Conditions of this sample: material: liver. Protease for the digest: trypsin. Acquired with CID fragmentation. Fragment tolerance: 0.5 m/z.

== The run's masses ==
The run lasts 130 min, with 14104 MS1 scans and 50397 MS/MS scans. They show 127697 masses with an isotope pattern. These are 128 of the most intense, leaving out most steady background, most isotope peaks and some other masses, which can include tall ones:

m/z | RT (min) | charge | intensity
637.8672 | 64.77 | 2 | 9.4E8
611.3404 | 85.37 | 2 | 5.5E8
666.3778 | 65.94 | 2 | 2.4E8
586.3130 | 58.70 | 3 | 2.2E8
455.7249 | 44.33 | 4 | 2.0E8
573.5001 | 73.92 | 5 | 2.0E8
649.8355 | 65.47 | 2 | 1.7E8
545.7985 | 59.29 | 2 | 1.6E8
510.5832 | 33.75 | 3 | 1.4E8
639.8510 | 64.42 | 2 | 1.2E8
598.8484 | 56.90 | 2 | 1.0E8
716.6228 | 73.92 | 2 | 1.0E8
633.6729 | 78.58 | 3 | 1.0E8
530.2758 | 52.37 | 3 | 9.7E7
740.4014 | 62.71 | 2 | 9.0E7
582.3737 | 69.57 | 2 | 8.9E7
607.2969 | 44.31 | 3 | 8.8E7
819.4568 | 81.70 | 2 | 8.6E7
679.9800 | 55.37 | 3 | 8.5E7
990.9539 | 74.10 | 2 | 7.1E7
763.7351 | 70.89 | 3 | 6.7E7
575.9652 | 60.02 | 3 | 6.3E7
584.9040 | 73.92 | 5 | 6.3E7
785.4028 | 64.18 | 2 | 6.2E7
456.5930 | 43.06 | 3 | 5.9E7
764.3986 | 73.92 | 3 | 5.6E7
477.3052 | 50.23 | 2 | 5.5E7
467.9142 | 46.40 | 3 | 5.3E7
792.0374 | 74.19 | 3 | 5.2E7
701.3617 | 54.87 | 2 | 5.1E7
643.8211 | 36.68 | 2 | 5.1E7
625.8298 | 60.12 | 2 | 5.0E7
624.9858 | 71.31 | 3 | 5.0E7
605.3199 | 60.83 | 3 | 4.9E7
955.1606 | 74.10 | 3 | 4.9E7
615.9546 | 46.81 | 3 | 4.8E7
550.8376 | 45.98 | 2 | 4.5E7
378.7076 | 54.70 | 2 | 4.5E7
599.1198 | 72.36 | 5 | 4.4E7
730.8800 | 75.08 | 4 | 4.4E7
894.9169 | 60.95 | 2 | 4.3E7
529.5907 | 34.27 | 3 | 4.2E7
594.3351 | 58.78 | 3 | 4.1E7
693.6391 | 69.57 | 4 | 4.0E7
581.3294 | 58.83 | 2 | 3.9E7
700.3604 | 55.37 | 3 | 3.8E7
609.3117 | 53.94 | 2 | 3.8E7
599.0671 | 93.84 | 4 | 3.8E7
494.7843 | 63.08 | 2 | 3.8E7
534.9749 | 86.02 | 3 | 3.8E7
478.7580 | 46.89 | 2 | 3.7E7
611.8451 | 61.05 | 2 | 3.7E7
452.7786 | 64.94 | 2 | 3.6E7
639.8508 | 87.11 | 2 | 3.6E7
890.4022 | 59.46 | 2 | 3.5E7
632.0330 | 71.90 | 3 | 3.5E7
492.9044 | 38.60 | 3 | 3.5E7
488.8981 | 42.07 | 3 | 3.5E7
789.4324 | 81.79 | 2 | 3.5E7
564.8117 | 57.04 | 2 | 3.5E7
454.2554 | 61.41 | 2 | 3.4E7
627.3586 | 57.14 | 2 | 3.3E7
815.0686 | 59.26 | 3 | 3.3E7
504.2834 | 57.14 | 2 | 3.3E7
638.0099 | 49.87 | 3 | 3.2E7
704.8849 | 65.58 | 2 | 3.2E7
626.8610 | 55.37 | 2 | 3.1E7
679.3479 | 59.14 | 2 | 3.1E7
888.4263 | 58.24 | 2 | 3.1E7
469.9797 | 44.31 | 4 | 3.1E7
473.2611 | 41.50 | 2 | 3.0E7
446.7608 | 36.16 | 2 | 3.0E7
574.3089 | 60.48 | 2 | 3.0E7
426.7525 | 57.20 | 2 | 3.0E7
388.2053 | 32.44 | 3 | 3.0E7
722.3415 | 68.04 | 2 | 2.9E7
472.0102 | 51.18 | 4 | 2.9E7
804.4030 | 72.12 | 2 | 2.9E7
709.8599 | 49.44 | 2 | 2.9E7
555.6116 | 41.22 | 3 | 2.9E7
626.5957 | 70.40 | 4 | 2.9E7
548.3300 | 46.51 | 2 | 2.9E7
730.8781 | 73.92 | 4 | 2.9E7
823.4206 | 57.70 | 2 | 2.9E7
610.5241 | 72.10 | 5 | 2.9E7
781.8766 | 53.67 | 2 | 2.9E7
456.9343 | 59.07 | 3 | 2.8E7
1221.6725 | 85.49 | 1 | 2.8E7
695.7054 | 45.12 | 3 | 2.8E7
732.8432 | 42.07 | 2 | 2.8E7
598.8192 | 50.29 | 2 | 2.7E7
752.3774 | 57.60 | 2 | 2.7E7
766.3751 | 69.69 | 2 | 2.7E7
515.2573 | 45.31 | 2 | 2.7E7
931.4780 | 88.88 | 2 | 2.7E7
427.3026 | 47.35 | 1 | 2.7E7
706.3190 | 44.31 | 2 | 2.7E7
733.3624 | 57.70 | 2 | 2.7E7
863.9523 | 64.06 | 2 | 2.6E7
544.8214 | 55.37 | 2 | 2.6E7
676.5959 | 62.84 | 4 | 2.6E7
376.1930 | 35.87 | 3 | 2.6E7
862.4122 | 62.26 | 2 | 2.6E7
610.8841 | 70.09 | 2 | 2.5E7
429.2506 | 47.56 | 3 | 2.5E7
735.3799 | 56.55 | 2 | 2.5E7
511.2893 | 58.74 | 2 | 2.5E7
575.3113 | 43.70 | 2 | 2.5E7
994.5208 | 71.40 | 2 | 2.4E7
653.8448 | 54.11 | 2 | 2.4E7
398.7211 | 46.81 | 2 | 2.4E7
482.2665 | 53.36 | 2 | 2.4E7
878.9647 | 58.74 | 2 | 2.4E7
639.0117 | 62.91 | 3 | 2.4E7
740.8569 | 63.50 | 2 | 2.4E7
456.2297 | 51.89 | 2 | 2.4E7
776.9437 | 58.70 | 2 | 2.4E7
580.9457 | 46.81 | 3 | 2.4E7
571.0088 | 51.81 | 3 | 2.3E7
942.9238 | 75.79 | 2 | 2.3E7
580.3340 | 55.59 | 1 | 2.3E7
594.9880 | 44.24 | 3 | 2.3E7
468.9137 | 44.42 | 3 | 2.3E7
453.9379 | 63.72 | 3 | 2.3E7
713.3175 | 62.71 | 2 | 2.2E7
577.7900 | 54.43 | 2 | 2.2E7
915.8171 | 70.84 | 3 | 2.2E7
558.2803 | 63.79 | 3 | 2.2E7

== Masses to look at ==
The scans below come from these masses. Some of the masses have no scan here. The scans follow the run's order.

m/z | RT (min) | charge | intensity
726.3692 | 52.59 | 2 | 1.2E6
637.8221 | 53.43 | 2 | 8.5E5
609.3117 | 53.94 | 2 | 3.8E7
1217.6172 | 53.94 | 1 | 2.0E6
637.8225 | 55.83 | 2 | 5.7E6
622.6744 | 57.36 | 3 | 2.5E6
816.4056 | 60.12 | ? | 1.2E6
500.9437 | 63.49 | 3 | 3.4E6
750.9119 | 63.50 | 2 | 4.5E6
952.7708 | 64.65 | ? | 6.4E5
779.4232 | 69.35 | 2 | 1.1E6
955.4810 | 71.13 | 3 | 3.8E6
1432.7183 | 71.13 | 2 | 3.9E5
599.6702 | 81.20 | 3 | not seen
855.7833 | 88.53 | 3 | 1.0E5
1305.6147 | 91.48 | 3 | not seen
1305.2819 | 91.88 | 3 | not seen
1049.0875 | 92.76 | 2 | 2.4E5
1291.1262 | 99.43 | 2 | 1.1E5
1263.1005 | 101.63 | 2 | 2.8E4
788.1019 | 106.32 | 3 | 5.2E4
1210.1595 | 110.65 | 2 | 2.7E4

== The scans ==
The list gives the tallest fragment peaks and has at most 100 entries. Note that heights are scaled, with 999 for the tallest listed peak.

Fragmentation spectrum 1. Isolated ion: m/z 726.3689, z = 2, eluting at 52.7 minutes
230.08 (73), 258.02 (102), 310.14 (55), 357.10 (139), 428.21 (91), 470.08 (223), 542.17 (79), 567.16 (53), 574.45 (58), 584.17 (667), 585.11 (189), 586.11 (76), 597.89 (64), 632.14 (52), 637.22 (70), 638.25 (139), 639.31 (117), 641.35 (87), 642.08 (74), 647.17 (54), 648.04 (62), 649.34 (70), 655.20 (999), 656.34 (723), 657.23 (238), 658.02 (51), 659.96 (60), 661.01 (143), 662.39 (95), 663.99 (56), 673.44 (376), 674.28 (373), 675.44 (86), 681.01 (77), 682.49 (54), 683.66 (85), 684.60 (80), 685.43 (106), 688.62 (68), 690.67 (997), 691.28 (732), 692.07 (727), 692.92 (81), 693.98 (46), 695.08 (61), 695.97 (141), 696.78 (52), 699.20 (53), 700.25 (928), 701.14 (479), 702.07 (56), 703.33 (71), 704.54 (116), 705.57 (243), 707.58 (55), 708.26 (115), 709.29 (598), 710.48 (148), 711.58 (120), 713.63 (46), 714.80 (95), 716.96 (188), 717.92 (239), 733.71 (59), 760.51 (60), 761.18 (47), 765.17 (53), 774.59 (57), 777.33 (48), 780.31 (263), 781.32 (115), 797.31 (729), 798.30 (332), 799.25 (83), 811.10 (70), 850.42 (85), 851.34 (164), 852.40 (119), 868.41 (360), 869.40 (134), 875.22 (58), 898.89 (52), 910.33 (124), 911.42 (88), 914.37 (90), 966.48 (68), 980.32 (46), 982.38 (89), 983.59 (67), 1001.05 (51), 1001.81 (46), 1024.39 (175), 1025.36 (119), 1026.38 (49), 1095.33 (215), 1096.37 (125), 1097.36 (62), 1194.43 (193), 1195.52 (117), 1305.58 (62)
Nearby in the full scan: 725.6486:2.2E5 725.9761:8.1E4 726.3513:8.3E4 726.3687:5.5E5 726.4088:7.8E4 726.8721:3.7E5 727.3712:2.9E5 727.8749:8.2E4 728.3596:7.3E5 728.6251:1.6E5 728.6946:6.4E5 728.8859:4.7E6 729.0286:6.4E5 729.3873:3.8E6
Peptide call: [+57.0215]-SLVANLAAANC[+57.0215]YK (favoured, 75%); alternatively other (outside chance, 25%)
Matched peaks: 230.08: a2; 258.02: b2; 310.14: y2; 357.10: b3; 428.21: b4; 470.08: y3; 542.17: b5; 567.16: y4-NH3; 584.17: y4; 585.11: y4 isotope; 597.89: y11 2+; 638.25: b6-NH3 or y5-NH3; 655.20: y5; 708.26: b7-H2O; 780.31: b8-NH3; 781.32: b8-NH3 isotope; 797.31: y7; 798.30: y7 isotope; 850.42: b9-H2O; 851.34: b9-NH3; 868.41: b9; 869.40: b9 isotope; 910.33: y8; 911.42: y8 isotope; 982.38: b10; 1024.39: y9; 1025.36: y9 isotope; 1095.33: y10; 1096.37: y10 isotope; 1194.43: y11; 1195.52: y11 isotope; 1305.58: b12

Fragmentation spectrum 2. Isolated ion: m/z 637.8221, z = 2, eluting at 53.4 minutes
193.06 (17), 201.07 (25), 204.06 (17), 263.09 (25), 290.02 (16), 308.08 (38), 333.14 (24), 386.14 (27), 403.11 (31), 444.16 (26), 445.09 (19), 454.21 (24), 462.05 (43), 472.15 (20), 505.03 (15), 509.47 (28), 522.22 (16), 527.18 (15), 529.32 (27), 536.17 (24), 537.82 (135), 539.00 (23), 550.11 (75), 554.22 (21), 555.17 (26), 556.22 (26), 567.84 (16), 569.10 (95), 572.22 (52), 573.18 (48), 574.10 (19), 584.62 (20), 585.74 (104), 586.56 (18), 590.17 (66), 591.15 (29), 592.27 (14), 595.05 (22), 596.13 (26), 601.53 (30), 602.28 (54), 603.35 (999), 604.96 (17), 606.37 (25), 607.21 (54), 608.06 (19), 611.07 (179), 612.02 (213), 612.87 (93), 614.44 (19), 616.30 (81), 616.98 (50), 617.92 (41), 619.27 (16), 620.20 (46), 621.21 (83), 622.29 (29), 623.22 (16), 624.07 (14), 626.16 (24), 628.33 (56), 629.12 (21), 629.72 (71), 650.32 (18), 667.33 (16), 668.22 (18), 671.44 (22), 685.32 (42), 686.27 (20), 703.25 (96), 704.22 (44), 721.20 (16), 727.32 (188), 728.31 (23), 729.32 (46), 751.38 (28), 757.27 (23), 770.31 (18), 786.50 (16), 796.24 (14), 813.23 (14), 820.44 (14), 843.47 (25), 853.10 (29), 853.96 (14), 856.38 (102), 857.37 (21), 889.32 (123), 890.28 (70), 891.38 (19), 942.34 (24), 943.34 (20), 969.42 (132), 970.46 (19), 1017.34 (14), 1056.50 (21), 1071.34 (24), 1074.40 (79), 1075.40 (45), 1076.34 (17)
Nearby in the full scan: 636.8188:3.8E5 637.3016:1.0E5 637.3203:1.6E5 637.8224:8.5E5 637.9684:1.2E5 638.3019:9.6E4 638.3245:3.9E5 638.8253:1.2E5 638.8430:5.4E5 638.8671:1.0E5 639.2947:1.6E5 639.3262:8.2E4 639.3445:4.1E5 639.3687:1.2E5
Peptide call: none found

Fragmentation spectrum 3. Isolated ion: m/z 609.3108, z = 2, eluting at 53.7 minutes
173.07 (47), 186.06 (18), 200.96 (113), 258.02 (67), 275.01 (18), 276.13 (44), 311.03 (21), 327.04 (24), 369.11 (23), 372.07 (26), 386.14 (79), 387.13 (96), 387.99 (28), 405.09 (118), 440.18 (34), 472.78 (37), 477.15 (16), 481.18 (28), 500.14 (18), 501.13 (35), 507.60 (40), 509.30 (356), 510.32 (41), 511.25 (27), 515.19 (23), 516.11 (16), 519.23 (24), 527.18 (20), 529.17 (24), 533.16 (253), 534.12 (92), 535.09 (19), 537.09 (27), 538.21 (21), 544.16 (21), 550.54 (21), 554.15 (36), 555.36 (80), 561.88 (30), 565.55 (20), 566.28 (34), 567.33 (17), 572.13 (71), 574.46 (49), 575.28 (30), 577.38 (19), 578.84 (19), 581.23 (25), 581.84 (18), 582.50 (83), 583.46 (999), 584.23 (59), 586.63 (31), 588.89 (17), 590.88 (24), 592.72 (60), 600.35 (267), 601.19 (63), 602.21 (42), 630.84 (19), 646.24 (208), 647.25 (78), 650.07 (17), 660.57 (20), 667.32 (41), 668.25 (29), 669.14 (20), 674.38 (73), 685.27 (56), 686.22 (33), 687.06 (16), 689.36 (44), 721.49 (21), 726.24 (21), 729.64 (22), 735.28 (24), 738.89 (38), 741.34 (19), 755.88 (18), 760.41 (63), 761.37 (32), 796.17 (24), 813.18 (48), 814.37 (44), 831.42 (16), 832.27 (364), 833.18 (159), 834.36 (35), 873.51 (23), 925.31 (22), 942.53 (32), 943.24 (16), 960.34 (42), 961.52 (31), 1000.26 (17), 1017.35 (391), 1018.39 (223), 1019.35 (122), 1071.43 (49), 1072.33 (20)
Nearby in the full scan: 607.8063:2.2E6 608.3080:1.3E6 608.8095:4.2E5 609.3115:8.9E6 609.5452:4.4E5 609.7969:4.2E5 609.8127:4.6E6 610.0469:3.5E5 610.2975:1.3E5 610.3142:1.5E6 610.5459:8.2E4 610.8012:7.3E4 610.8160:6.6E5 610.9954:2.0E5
Peptide call: SLGQWLQEEK (secure, 99%)
Matched peaks: 173.07: a2; 200.96: b2; 276.13: y2; 369.11: b4-NH3; 386.14: b4; 387.13: y3-H2O; 405.09: y3; 509.30: y8 2+; 515.19: y4-H2O; 533.16: y4; 534.12: y4 isotope; 544.16: a5; 554.15: b5-H2O; 572.13: b5; 600.35: prec-H2O 2+; 646.24: y5; 647.25: y5 isotope; 667.32: b6-H2O; 685.27: b6; 832.27: y6; 833.18: y6 isotope; 925.31: b8-NH3; 960.34: y7; 961.52: y7 isotope; 1017.35: y8; 1018.39: y8 isotope; 1071.43: b9; 1072.33: b9 isotope

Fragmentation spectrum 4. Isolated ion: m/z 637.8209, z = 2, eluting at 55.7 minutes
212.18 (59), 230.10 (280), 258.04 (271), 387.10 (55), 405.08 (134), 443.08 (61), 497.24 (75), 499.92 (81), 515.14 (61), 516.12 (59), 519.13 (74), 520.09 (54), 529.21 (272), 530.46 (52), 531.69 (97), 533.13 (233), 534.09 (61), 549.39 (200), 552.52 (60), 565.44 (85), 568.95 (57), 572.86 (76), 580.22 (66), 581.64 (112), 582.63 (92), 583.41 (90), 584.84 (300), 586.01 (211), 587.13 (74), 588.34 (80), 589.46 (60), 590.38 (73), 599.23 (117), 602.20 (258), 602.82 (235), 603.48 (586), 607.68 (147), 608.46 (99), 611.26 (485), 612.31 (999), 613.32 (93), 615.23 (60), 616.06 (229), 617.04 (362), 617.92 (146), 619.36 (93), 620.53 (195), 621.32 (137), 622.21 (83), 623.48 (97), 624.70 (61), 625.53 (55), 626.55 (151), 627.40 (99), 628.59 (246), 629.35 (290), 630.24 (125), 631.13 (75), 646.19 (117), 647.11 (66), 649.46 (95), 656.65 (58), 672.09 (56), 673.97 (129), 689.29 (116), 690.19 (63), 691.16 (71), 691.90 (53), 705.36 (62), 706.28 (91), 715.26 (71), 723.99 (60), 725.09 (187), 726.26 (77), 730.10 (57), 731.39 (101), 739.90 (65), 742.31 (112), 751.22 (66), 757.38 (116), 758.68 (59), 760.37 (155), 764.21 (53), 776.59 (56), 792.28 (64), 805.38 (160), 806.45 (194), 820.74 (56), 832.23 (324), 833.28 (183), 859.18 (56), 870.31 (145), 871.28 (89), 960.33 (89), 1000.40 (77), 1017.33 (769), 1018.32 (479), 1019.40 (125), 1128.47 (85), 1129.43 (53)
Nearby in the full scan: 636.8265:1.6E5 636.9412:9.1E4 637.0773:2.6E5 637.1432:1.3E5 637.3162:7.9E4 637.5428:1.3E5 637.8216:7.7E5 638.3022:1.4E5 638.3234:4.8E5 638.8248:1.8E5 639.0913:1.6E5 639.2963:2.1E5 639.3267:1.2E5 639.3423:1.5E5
Compared with scan 3, the neutral mass is about 57.02 Da heavier. Recurring here: scan 3's y3, y4, y5, y6, y7 and y8. Moved by the same mass: scan 3's b2 to 258.04, b4 to 443.08, b6 to 742.31, b9 to 1128.47.
Peptide call: [+57.0215]-SLGQWLQEEK (favoured, 80%); alternatively other (outside chance, 20%)
Matched peaks: 230.10: a2; 258.04: b2; 387.10: y3-H2O; 405.08: y3; 443.08: b4; 515.14: y4-H2O; 533.13: y4; 534.09: y4 isotope; 611.26: b5-H2O; 628.59: prec-H2O 2+; 646.19: y5; 647.11: y5 isotope; 742.31: b6; 832.23: y6; 833.28: y6 isotope; 870.31: b7; 871.28: b7 isotope; 960.33: y7; 1000.40: y8-NH3; 1017.33: y8; 1018.32: y8 isotope; 1128.47: b9; 1129.43: b9 isotope

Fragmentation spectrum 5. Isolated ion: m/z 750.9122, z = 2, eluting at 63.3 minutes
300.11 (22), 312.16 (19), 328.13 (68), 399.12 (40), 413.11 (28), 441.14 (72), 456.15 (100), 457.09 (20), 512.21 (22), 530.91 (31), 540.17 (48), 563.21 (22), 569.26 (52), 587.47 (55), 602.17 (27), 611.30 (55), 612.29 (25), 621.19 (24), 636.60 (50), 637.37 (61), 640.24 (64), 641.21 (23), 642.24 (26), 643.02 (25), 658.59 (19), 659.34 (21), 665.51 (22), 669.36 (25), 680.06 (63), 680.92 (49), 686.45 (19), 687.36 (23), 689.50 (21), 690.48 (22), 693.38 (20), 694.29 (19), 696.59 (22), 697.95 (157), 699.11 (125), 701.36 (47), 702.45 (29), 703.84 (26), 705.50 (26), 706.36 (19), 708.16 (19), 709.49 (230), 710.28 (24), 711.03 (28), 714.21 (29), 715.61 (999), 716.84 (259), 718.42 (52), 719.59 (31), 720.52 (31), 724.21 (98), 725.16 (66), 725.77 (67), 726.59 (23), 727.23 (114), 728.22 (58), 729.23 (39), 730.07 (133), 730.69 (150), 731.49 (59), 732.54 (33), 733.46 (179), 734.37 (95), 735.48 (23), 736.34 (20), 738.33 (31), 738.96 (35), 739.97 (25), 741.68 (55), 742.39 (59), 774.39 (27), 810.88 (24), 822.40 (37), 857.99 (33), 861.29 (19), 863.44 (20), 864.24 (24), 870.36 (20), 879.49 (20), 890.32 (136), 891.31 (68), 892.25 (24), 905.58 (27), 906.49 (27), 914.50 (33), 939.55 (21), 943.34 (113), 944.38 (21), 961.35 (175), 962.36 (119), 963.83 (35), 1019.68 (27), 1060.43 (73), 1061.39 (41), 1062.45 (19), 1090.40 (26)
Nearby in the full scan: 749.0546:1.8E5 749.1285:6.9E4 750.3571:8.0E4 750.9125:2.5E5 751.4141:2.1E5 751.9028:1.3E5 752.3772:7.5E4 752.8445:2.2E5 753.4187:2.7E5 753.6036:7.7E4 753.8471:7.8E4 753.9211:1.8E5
Peptide call: DIVLVAYSALGSHR (secure, 99%)
Matched peaks: 300.11: a3; 312.16: y2; 328.13: b3; 399.12: y3; 441.14: b4; 456.15: y4; 457.09: y4 isotope; 512.21: a5; 540.17: b5; 569.26: y5; 611.30: b6; 612.29: b6 isotope; 640.24: y6; 641.21: y6 isotope; 727.23: y7; 728.22: y7 isotope; 774.39: b7; 861.29: b8; 890.32: y8; 891.31: y8 isotope; 943.34: y9-H2O; 961.35: y9; 962.36: y9 isotope; 1060.43: y10; 1061.39: y10 isotope

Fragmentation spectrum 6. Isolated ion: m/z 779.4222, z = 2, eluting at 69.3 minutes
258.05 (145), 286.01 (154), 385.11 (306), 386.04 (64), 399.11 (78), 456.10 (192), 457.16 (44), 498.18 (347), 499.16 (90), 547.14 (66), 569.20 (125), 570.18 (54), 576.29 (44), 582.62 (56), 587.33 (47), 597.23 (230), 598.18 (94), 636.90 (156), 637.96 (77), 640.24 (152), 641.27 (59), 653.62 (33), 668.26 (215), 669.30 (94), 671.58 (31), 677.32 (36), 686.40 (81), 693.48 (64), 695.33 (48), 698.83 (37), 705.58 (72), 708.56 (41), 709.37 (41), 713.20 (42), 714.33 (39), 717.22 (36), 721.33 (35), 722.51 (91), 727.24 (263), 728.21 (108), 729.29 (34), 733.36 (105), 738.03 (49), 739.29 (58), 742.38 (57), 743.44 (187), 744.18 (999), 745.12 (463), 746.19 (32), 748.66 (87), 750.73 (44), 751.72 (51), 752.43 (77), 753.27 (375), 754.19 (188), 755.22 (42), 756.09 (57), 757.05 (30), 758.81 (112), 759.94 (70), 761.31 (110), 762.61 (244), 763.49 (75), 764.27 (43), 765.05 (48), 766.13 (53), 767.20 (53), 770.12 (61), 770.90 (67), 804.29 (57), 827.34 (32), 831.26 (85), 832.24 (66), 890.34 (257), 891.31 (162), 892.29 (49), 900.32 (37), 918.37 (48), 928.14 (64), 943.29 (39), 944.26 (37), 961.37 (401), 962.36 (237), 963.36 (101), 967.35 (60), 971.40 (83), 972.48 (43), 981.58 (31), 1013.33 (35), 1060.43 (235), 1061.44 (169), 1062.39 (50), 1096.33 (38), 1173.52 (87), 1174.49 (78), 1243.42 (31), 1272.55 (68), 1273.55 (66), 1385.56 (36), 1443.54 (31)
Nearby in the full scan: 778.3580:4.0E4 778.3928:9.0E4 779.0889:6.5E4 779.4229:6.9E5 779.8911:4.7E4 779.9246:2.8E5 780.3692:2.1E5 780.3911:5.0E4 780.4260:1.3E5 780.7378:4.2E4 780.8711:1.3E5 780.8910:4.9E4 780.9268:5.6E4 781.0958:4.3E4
Relative to scan 5, this peptide measures about 57.02 Da heavier. Recurring here: scan 5's y3, y4, y5, y6, y7, y8, y9 and y10. Shifted by that mass: scan 5's b3 to 385.11, b4 to 498.18, b5 to 597.23, b6 to 668.26, b7 to 831.26.
Peptide call: [+57.0215]-DIVLVAYSALGSHR (probable, 85%); alternatively other (outside chance, 15%)
Matched peaks: 258.05: a2; 286.01: b2; 385.11: b3; 386.04: b3 isotope; 399.11: y3; 456.10: y4; 457.16: y4 isotope; 498.18: b4; 499.16: b4 isotope; 569.20: y5; 570.18: y5 isotope; 597.23: b5; 598.18: b5 isotope; 636.90: y12 2+; 640.24: y6; 641.27: y6 isotope; 668.26: b6; 669.30: b6 isotope; 727.24: y7; 728.21: y7 isotope; 831.26: b7; 890.34: y8; 891.31: y8 isotope; 900.32: b8-H2O; 918.37: b8; 943.29: y9-H2O; 961.37: y9; 962.36: y9 isotope; 971.40: b9-H2O; 972.48: b9-H2O isotope; 1060.43: y10; 1061.44: y10 isotope; 1173.52: y11; 1174.49: y11 isotope; 1272.55: y12; 1273.55: y12 isotope

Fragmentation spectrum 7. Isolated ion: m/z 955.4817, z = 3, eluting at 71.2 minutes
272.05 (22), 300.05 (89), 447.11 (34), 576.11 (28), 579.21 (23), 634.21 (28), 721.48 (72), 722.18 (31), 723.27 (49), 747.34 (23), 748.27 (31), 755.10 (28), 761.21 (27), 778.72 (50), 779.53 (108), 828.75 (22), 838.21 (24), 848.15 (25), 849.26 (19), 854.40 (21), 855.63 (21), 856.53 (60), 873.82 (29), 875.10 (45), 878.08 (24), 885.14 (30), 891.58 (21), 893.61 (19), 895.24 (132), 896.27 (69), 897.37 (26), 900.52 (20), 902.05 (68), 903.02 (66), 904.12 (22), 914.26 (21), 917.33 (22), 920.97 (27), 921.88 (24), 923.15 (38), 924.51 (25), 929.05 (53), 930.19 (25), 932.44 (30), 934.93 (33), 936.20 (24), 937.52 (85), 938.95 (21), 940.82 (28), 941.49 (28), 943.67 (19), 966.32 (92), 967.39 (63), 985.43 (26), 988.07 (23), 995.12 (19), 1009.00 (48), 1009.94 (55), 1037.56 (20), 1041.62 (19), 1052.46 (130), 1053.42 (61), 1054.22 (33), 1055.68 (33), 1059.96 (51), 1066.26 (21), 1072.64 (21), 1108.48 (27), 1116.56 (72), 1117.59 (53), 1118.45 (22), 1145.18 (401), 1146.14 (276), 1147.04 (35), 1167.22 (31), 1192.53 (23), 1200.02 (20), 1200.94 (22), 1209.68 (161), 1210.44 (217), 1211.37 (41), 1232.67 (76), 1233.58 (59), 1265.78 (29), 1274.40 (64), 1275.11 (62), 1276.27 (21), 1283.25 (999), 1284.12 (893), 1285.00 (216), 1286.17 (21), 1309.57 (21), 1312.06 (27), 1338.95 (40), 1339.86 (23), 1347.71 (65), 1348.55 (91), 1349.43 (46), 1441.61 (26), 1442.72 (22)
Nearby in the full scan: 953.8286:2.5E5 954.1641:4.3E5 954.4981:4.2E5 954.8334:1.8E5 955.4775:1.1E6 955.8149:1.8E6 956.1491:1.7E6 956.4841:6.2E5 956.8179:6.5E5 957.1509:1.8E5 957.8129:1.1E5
Peptide call: [+57.0215]-IEFEGQSVDFVDPNKQNLIAEVSTK (probable, 85%); alternatively other (outside chance, 15%)
Matched peaks: 300.05: b2; 447.11: b3; 721.48: y13 2+; 747.34: y7; 902.05: y16 2+; 1052.46: y19 2+; 1145.18: y21 2+; 1209.68: y22 2+ or b10; 1283.25: y23 2+; 1347.71: y24 2+

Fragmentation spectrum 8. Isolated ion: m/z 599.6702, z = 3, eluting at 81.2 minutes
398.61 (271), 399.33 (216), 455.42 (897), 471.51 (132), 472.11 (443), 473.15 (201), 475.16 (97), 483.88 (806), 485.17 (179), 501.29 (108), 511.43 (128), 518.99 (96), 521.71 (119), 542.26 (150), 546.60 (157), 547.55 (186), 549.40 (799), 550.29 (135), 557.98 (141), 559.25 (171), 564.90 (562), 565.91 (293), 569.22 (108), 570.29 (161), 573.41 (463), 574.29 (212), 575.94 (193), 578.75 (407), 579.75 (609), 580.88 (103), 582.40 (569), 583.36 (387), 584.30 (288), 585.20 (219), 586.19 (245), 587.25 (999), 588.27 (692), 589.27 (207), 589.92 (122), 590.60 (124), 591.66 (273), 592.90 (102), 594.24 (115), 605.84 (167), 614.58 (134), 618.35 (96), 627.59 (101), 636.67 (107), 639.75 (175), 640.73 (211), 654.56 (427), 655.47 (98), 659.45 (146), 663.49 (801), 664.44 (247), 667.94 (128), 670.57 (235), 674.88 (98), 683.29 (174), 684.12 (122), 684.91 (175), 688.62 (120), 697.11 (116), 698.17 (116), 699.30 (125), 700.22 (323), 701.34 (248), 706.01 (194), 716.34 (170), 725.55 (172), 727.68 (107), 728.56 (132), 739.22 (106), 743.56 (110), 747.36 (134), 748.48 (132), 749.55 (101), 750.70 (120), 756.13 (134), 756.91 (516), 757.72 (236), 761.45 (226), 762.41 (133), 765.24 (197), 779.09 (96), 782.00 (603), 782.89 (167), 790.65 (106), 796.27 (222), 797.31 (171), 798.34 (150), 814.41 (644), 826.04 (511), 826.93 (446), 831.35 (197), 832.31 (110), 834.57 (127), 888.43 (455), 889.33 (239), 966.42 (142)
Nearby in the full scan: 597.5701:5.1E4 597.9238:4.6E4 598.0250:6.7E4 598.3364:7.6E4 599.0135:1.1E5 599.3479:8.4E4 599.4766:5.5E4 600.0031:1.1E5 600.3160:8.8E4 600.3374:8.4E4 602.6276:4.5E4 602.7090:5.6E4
Peptide call: [+57.0215]-GRDLAILLGMLDPVEK (uncertain, 45%); alternatively GRD[+57.0215]LAILLGMLDPVEK (outside chance, 10%); alternatively other (uncertain, 45%)
Matched peaks (best match): 455.42: b8 2+; 472.11: y4; 483.88: b9 2+; 501.29: y9 2+; 549.40: b10 2+; 557.98: y10 2+; 587.25: y5; 663.49: b12 2+; 683.29: b6 or y6-NH3; 700.22: y6; 761.45: b14 2+; 796.27: b7; 826.04: b15 2+; 831.35: y7; 832.31: y7 isotope; 888.43: y8; 889.33: y8 isotope; 966.42: b9

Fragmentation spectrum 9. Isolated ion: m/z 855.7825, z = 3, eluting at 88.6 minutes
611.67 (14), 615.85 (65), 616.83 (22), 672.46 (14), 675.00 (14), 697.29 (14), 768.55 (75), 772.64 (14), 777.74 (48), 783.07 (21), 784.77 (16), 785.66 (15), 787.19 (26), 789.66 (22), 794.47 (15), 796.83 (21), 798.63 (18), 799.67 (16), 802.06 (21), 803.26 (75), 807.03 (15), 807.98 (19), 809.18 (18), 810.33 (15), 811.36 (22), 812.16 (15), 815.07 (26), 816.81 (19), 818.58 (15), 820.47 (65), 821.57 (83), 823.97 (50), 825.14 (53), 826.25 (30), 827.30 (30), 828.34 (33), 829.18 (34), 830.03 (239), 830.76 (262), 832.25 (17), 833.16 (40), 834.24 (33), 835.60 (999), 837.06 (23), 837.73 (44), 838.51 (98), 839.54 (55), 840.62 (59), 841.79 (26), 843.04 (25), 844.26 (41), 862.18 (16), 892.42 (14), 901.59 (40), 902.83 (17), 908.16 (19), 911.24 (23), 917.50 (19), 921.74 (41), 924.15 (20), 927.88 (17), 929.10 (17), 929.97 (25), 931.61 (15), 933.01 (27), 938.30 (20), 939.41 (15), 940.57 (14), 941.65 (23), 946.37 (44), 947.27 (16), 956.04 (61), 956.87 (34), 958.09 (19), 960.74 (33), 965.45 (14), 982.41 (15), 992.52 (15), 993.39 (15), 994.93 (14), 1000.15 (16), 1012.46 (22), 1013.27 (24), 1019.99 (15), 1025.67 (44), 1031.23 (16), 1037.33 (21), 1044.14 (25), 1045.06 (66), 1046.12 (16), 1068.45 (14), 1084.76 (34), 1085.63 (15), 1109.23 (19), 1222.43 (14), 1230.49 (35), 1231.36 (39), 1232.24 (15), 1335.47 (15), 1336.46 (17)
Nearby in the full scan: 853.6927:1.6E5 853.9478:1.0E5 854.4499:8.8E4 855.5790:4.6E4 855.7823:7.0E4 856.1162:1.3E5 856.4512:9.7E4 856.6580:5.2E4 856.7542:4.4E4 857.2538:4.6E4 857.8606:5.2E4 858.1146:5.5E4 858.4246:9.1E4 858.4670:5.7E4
Peptide call: unassigned

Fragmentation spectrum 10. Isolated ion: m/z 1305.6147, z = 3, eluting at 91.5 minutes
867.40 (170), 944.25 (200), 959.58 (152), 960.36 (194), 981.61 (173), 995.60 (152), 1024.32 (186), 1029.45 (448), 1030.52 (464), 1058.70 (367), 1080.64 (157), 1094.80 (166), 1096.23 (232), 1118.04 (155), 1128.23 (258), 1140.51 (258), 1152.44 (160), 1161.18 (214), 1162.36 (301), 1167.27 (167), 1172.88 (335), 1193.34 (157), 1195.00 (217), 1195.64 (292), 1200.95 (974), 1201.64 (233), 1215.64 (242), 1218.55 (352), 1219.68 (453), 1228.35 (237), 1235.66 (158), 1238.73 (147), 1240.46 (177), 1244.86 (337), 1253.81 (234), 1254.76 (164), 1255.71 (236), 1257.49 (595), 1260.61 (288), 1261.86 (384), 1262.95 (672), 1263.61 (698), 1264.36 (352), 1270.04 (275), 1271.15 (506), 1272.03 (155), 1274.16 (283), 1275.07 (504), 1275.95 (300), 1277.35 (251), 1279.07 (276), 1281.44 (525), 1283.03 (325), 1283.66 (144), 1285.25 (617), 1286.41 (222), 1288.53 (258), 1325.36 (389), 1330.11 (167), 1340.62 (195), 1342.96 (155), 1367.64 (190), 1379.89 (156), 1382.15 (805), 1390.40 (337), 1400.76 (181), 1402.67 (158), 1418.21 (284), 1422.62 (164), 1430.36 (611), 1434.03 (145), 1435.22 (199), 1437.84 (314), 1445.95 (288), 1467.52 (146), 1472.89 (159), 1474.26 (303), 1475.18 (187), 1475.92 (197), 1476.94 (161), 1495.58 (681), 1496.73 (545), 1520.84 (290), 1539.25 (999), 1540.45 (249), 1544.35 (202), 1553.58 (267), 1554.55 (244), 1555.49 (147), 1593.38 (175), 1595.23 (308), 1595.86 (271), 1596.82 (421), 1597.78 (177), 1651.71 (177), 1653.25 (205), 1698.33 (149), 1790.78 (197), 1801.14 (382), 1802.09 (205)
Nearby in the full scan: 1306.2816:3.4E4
Peptide call: GAWPSILLSVQN[+0.9840]VIDC[+57.0215]GNAGSC[+57.0215]EGGNDLPVWEYAHK (uncertain, 60%); alternatively GAWPSILLSVQNVIDC[+57.0215]GNAGSC[+57.0215]EGGNDLPVWEYAHK via the M+1 peak (outside chance, 15%); alternatively other (outside chance, 25%)
Matched peaks (best match): 995.60: y18 2+; 1029.45: y8; 1161.18: y21 2+; 1200.95: y33 3+; 1215.64: b23 2+; 1218.55: y22 2+; 1257.49: y10; 1275.07: y23 2+; 1382.15: y25 2+; 1495.58: y27 2+; 1539.25: y28 2+; 1595.86: y29 2+; 1801.14: y33 2+

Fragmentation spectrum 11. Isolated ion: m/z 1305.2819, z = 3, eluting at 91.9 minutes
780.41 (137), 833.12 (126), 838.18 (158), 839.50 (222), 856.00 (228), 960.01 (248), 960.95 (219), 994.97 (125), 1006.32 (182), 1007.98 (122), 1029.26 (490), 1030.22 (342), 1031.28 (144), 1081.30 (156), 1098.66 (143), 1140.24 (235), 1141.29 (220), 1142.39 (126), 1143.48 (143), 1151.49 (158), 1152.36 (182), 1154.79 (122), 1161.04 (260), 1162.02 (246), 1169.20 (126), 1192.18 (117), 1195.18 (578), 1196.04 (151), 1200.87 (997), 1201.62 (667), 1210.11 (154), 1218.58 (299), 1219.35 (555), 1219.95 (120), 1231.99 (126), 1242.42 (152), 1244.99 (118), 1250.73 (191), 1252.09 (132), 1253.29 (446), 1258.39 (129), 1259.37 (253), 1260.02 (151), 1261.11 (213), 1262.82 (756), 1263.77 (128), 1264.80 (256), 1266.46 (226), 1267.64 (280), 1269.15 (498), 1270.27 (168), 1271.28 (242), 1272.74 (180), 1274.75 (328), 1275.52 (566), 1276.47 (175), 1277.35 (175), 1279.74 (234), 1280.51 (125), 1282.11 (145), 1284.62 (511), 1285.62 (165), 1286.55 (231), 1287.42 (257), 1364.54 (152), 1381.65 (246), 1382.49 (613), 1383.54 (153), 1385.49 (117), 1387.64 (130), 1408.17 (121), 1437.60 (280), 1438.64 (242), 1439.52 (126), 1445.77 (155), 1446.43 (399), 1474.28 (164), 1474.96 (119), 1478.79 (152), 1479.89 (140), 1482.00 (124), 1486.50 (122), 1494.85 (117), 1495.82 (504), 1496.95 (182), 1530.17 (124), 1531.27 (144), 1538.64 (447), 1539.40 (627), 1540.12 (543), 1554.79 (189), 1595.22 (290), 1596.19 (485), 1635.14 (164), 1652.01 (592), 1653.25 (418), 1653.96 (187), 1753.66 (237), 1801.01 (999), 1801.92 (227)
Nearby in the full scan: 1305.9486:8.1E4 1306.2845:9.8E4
Peptide call: GAWPSILLSVQNVIDC[+57.0215]GNAGSC[+57.0215]EGGNDLPVWEYAHK (probable, 90%)
Matched peaks: 1029.26: y8; 1030.22: y8 isotope; 1081.30: y20 2+; 1161.04: y21 2+; 1200.87: y33 3+; 1218.58: y22 2+; 1262.82: y34 3+; 1275.52: y23 2+; 1381.65: y25 2+; 1445.77: y26 2+; 1478.79: b14; 1479.89: b14 isotope; 1538.64: y28 2+; 1595.22: y29 2+; 1652.01: y30 2+

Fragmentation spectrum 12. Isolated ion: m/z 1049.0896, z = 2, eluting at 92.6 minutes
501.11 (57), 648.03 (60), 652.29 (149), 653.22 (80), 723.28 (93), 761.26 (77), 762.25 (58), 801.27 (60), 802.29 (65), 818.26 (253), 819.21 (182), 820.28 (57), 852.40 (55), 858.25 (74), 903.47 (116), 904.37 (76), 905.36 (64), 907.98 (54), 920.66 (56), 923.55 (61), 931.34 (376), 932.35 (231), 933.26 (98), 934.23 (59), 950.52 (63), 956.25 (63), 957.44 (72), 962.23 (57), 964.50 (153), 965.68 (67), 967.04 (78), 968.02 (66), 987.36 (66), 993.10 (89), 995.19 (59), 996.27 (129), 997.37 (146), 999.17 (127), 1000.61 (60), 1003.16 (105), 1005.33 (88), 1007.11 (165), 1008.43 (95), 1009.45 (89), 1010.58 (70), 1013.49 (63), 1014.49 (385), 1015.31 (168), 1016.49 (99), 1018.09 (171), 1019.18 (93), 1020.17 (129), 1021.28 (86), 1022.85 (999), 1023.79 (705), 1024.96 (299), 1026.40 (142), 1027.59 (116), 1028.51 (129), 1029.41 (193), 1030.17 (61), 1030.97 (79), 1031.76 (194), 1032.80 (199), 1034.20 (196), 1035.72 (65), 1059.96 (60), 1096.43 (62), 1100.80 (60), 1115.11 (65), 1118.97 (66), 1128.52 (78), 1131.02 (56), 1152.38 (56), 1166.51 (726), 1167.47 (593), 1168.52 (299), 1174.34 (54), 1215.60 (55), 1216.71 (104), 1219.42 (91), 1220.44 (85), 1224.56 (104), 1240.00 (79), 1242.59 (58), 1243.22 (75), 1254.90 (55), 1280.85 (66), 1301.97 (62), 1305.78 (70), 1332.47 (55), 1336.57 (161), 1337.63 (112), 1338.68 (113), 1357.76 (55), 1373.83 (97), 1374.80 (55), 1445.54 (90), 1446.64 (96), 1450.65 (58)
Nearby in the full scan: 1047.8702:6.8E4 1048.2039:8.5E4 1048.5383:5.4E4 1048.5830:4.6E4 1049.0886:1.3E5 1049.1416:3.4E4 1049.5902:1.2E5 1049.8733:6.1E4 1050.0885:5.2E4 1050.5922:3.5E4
Peptide call: [+57.0215]-MVNVFLGIPFAQAPLGPLR (outside chance, 35%); alternatively other (favoured, 65%)
Matched peaks: 501.11: b4; 652.29: y6; 653.22: y6 isotope; 723.28: y7; 761.26: b6; 801.27: b7-NH3; 818.26: b7; 903.47: a8; 931.34: b8; 932.35: b8 isotope; 1028.51: b9; 1166.51: y11; 1167.47: y11 isotope; 1336.57: y13; 1337.63: y13 isotope; 1445.54: b13; 1446.64: b13 isotope

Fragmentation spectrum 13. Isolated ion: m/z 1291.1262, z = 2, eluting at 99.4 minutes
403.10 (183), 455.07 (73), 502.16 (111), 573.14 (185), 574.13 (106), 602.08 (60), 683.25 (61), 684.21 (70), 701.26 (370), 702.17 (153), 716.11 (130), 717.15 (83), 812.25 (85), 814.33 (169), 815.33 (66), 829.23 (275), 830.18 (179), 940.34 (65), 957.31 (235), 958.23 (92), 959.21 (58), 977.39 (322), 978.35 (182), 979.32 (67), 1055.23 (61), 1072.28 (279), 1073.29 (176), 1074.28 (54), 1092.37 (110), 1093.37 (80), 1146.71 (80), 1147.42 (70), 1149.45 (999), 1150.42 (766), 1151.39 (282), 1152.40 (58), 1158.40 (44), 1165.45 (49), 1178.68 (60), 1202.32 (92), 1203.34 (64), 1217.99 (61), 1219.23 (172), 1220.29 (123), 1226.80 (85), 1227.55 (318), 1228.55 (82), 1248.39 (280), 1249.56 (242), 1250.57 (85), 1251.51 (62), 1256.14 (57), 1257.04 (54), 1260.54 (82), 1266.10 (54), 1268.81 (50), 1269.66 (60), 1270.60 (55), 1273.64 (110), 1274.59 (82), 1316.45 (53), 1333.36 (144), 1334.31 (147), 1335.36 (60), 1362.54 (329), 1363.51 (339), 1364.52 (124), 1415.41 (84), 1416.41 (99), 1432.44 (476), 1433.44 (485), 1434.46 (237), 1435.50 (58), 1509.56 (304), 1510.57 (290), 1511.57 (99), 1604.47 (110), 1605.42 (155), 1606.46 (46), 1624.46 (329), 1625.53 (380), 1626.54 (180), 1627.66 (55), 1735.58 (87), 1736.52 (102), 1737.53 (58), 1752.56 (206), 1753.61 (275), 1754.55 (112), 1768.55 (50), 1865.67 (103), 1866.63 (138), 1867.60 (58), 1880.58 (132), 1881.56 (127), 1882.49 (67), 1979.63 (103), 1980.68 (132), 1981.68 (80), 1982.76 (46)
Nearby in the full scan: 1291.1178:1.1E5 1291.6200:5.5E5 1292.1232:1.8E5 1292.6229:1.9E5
Peptide call: [+57.0215]-APNDFNLQDFNVGDYIQAVLDR (favoured, 80%); alternatively other (outside chance, 20%)
Matched peaks: 403.10: y3; 455.07: b4; 502.16: y4; 573.14: y5; 602.08: b5; 683.25: y6-H2O; 684.21: y6-NH3; 701.26: y6; 702.17: y6 isotope; 716.11: b6; 812.25: b7-NH3; 814.33: y7; 815.33: y7 isotope; 829.23: b7; 830.18: b7 isotope; 940.34: b8-NH3; 957.31: b8; 958.23: b8 isotope; 977.39: y8; 978.35: y8 isotope; 1055.23: b9-NH3; 1072.28: b9; 1073.29: b9 isotope; 1092.37: y9; 1093.37: y9 isotope; 1149.45: y10; 1150.42: y10 isotope; 1178.68: y20 2+; 1202.32: b10-NH3; 1203.34: b10-NH3 isotope; 1217.99: y21-H2O 2+; 1219.23: b10; 1220.29: b10 isotope; 1227.55: y21 2+; 1248.39: y11; 1249.56: y11 isotope; 1316.45: b11-NH3; 1333.36: b11; 1334.31: b11 isotope; 1362.54: y12; 1363.51: y12 isotope; 1415.41: b12-NH3; 1432.44: b12; 1433.44: b12 isotope; 1509.56: y13; 1510.57: y13 isotope; 1604.47: b14; 1624.46: y14; 1625.53: y14 isotope; 1752.56: y15; 1753.61: y15 isotope; 1865.67: y16; 1866.63: y16 isotope; 1880.58: b16; 1881.56: b16 isotope

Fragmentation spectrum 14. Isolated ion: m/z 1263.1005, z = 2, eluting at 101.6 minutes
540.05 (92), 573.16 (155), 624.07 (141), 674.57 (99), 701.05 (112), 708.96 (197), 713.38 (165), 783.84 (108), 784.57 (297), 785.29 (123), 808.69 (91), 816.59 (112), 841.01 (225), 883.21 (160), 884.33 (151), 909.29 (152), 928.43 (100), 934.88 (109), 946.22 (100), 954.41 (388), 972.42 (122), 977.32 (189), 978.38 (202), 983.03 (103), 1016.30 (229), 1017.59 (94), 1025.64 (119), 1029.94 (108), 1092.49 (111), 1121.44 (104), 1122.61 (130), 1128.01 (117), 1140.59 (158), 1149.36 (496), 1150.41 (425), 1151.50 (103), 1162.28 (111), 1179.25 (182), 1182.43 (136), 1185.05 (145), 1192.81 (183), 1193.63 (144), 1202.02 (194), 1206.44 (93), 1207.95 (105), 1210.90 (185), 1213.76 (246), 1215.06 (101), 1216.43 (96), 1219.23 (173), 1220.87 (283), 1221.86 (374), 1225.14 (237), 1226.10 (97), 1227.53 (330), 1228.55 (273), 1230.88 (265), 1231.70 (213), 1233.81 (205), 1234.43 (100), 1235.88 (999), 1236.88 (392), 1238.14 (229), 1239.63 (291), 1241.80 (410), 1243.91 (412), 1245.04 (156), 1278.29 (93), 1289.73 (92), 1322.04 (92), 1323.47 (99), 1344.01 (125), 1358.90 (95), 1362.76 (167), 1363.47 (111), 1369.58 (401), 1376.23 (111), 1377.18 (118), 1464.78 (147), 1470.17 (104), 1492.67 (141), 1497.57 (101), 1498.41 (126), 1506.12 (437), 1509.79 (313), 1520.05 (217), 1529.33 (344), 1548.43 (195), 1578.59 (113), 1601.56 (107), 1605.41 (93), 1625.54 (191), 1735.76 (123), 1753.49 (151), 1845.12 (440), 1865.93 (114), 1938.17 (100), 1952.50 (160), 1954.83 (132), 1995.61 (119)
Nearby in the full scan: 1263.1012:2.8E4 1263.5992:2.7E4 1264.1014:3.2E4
Peptide call: APN[+0.9840]DFNLQDFNVGDYIQAVLDR (uncertain, 40%); alternatively APNDFN[+0.9840]LQDFNVGDYIQAVLDR (outside chance, 30%); alternatively other (outside chance, 30%)
Matched peaks (best match): 573.16: y5; 883.21: b8-H2O; 977.32: y8; 1016.30: b9; 1092.49: y9; 1121.44: y19 2+; 1149.36: y10; 1150.41: y10 isotope; 1179.25: y20 2+; 1227.53: y21 2+; 1362.76: y12; 1492.67: y13-NH3; 1509.79: y13; 1548.43: b14; 1735.76: y15-NH3; 1865.93: y16

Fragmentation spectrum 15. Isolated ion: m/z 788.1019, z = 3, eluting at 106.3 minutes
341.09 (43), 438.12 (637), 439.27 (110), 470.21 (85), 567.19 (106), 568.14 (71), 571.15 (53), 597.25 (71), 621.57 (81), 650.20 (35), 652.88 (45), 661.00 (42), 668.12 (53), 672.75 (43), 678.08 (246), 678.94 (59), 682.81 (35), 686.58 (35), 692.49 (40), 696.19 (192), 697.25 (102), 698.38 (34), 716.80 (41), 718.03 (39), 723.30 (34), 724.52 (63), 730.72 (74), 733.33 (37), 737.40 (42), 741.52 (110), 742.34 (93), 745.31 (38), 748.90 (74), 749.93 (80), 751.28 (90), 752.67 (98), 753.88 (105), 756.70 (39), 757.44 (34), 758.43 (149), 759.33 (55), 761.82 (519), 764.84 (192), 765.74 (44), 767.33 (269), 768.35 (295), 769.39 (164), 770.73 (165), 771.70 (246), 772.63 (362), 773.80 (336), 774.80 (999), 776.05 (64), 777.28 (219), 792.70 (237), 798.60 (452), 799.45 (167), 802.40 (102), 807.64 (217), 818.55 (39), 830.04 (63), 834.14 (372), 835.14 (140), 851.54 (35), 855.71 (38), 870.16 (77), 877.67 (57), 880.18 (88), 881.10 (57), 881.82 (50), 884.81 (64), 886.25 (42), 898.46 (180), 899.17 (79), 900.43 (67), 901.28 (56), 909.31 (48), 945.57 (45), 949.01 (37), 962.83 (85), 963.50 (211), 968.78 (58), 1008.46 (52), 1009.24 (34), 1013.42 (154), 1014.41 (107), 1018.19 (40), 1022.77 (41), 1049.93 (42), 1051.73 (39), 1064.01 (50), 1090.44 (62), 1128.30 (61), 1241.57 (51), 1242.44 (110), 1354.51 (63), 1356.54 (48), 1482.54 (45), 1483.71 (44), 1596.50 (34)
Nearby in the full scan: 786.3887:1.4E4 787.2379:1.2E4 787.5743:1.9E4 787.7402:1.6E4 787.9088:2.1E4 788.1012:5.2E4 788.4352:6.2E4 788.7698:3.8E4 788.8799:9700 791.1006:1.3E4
Peptide call: FLGPDGSLLLDLLQLAEEPPPK (secure, 99%)
Matched peaks: 341.09: y3; 438.12: y4; 439.27: y4 isotope; 567.19: y5; 621.57: b12 2+; 678.08: b13 2+ or y6-H2O; 696.19: y6; 697.25: y6 isotope; 767.33: y7; 798.60: b15 2+; 834.14: b16 2+; 880.18: y8; 881.10: y8 isotope; 898.46: b17 2+; 900.43: b9; 963.50: b18 2+; 1008.46: y9; 1013.42: b10; 1014.41: b10 isotope; 1241.57: b12; 1354.51: b13

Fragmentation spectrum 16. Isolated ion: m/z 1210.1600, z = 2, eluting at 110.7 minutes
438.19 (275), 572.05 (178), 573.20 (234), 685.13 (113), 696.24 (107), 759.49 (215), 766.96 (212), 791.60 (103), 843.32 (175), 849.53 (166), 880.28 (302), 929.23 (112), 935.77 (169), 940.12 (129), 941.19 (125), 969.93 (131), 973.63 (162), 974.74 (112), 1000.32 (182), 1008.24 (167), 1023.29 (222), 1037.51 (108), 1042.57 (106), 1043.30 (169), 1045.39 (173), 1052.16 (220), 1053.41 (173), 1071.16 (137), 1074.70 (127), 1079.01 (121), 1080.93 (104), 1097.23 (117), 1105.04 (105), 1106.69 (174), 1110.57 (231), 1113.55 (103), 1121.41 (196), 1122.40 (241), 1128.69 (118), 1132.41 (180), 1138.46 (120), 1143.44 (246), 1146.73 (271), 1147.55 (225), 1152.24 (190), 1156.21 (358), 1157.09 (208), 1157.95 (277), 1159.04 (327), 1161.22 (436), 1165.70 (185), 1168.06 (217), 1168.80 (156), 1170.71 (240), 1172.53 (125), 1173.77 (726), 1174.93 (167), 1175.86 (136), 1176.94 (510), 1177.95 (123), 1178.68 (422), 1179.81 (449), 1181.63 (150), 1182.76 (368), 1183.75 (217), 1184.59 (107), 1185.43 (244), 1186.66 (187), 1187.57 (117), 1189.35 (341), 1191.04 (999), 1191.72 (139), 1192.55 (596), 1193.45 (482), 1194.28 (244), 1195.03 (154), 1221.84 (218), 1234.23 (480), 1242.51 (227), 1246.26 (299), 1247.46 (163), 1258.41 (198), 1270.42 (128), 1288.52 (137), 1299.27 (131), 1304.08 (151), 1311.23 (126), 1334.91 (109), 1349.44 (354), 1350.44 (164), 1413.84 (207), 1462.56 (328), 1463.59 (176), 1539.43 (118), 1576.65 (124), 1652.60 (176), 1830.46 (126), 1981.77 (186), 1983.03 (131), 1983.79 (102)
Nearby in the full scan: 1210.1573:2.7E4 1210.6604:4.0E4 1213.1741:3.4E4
Peptide call: [+57.0215]-FLGPDGSLLLDLLQLAEEPPPK (uncertain, 40%); alternatively other (uncertain, 60%)
Matched peaks: 438.19: y4; 696.24: y6; 766.96: y7; 880.28: y8; 929.23: a9; 1008.24: y9; 1121.41: y10; 1185.43: b11; 1234.23: y11; 1349.44: y12; 1350.44: y12 isotope; 1462.56: y13; 1463.59: y13 isotope; 1652.60: b15; 1981.77: b18

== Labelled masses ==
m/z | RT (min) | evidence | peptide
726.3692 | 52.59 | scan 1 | [+57.0215]-SLVANLAAANC[+57.0215]YK (uncertain)
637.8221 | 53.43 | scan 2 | unknown
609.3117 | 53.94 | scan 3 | SLGQWLQEEK
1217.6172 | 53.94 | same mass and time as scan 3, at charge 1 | SLGQWLQEEK
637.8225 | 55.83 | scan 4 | [+57.0215]-SLGQWLQEEK (uncertain)
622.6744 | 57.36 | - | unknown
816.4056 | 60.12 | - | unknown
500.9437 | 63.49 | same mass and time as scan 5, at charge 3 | DIVLVAYSALGSHR
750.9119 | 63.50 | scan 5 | DIVLVAYSALGSHR
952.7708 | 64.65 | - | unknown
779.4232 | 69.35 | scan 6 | [+57.0215]-DIVLVAYSALGSHR
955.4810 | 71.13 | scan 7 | [+57.0215]-IEFEGQSVDFVDPNKQNLIAEVSTK
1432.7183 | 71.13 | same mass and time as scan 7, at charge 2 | [+57.0215]-IEFEGQSVDFVDPNKQNLIAEVSTK
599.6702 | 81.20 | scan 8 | [+57.0215]-GRDLAILLGMLDPVEK (only a guess)
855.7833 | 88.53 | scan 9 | unknown
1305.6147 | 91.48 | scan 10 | GAWPSILLSVQN[+0.9840]VIDC[+57.0215]GNAGSC[+57.0215]EGGNDLPVWEYAHK (uncertain)
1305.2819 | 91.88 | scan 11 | GAWPSILLSVQNVIDC[+57.0215]GNAGSC[+57.0215]EGGNDLPVWEYAHK
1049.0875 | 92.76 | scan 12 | [+57.0215]-MVNVFLGIPFAQAPLGPLR (only a guess)
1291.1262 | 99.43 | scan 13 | [+57.0215]-APNDFNLQDFNVGDYIQAVLDR (uncertain)
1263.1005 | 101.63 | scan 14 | APN[+0.9840]DFNLQDFNVGDYIQAVLDR (only a guess)
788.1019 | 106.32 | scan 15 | FLGPDGSLLLDLLQLAEEPPPK
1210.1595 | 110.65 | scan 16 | [+57.0215]-FLGPDGSLLLDLLQLAEEPPPK (only a guess)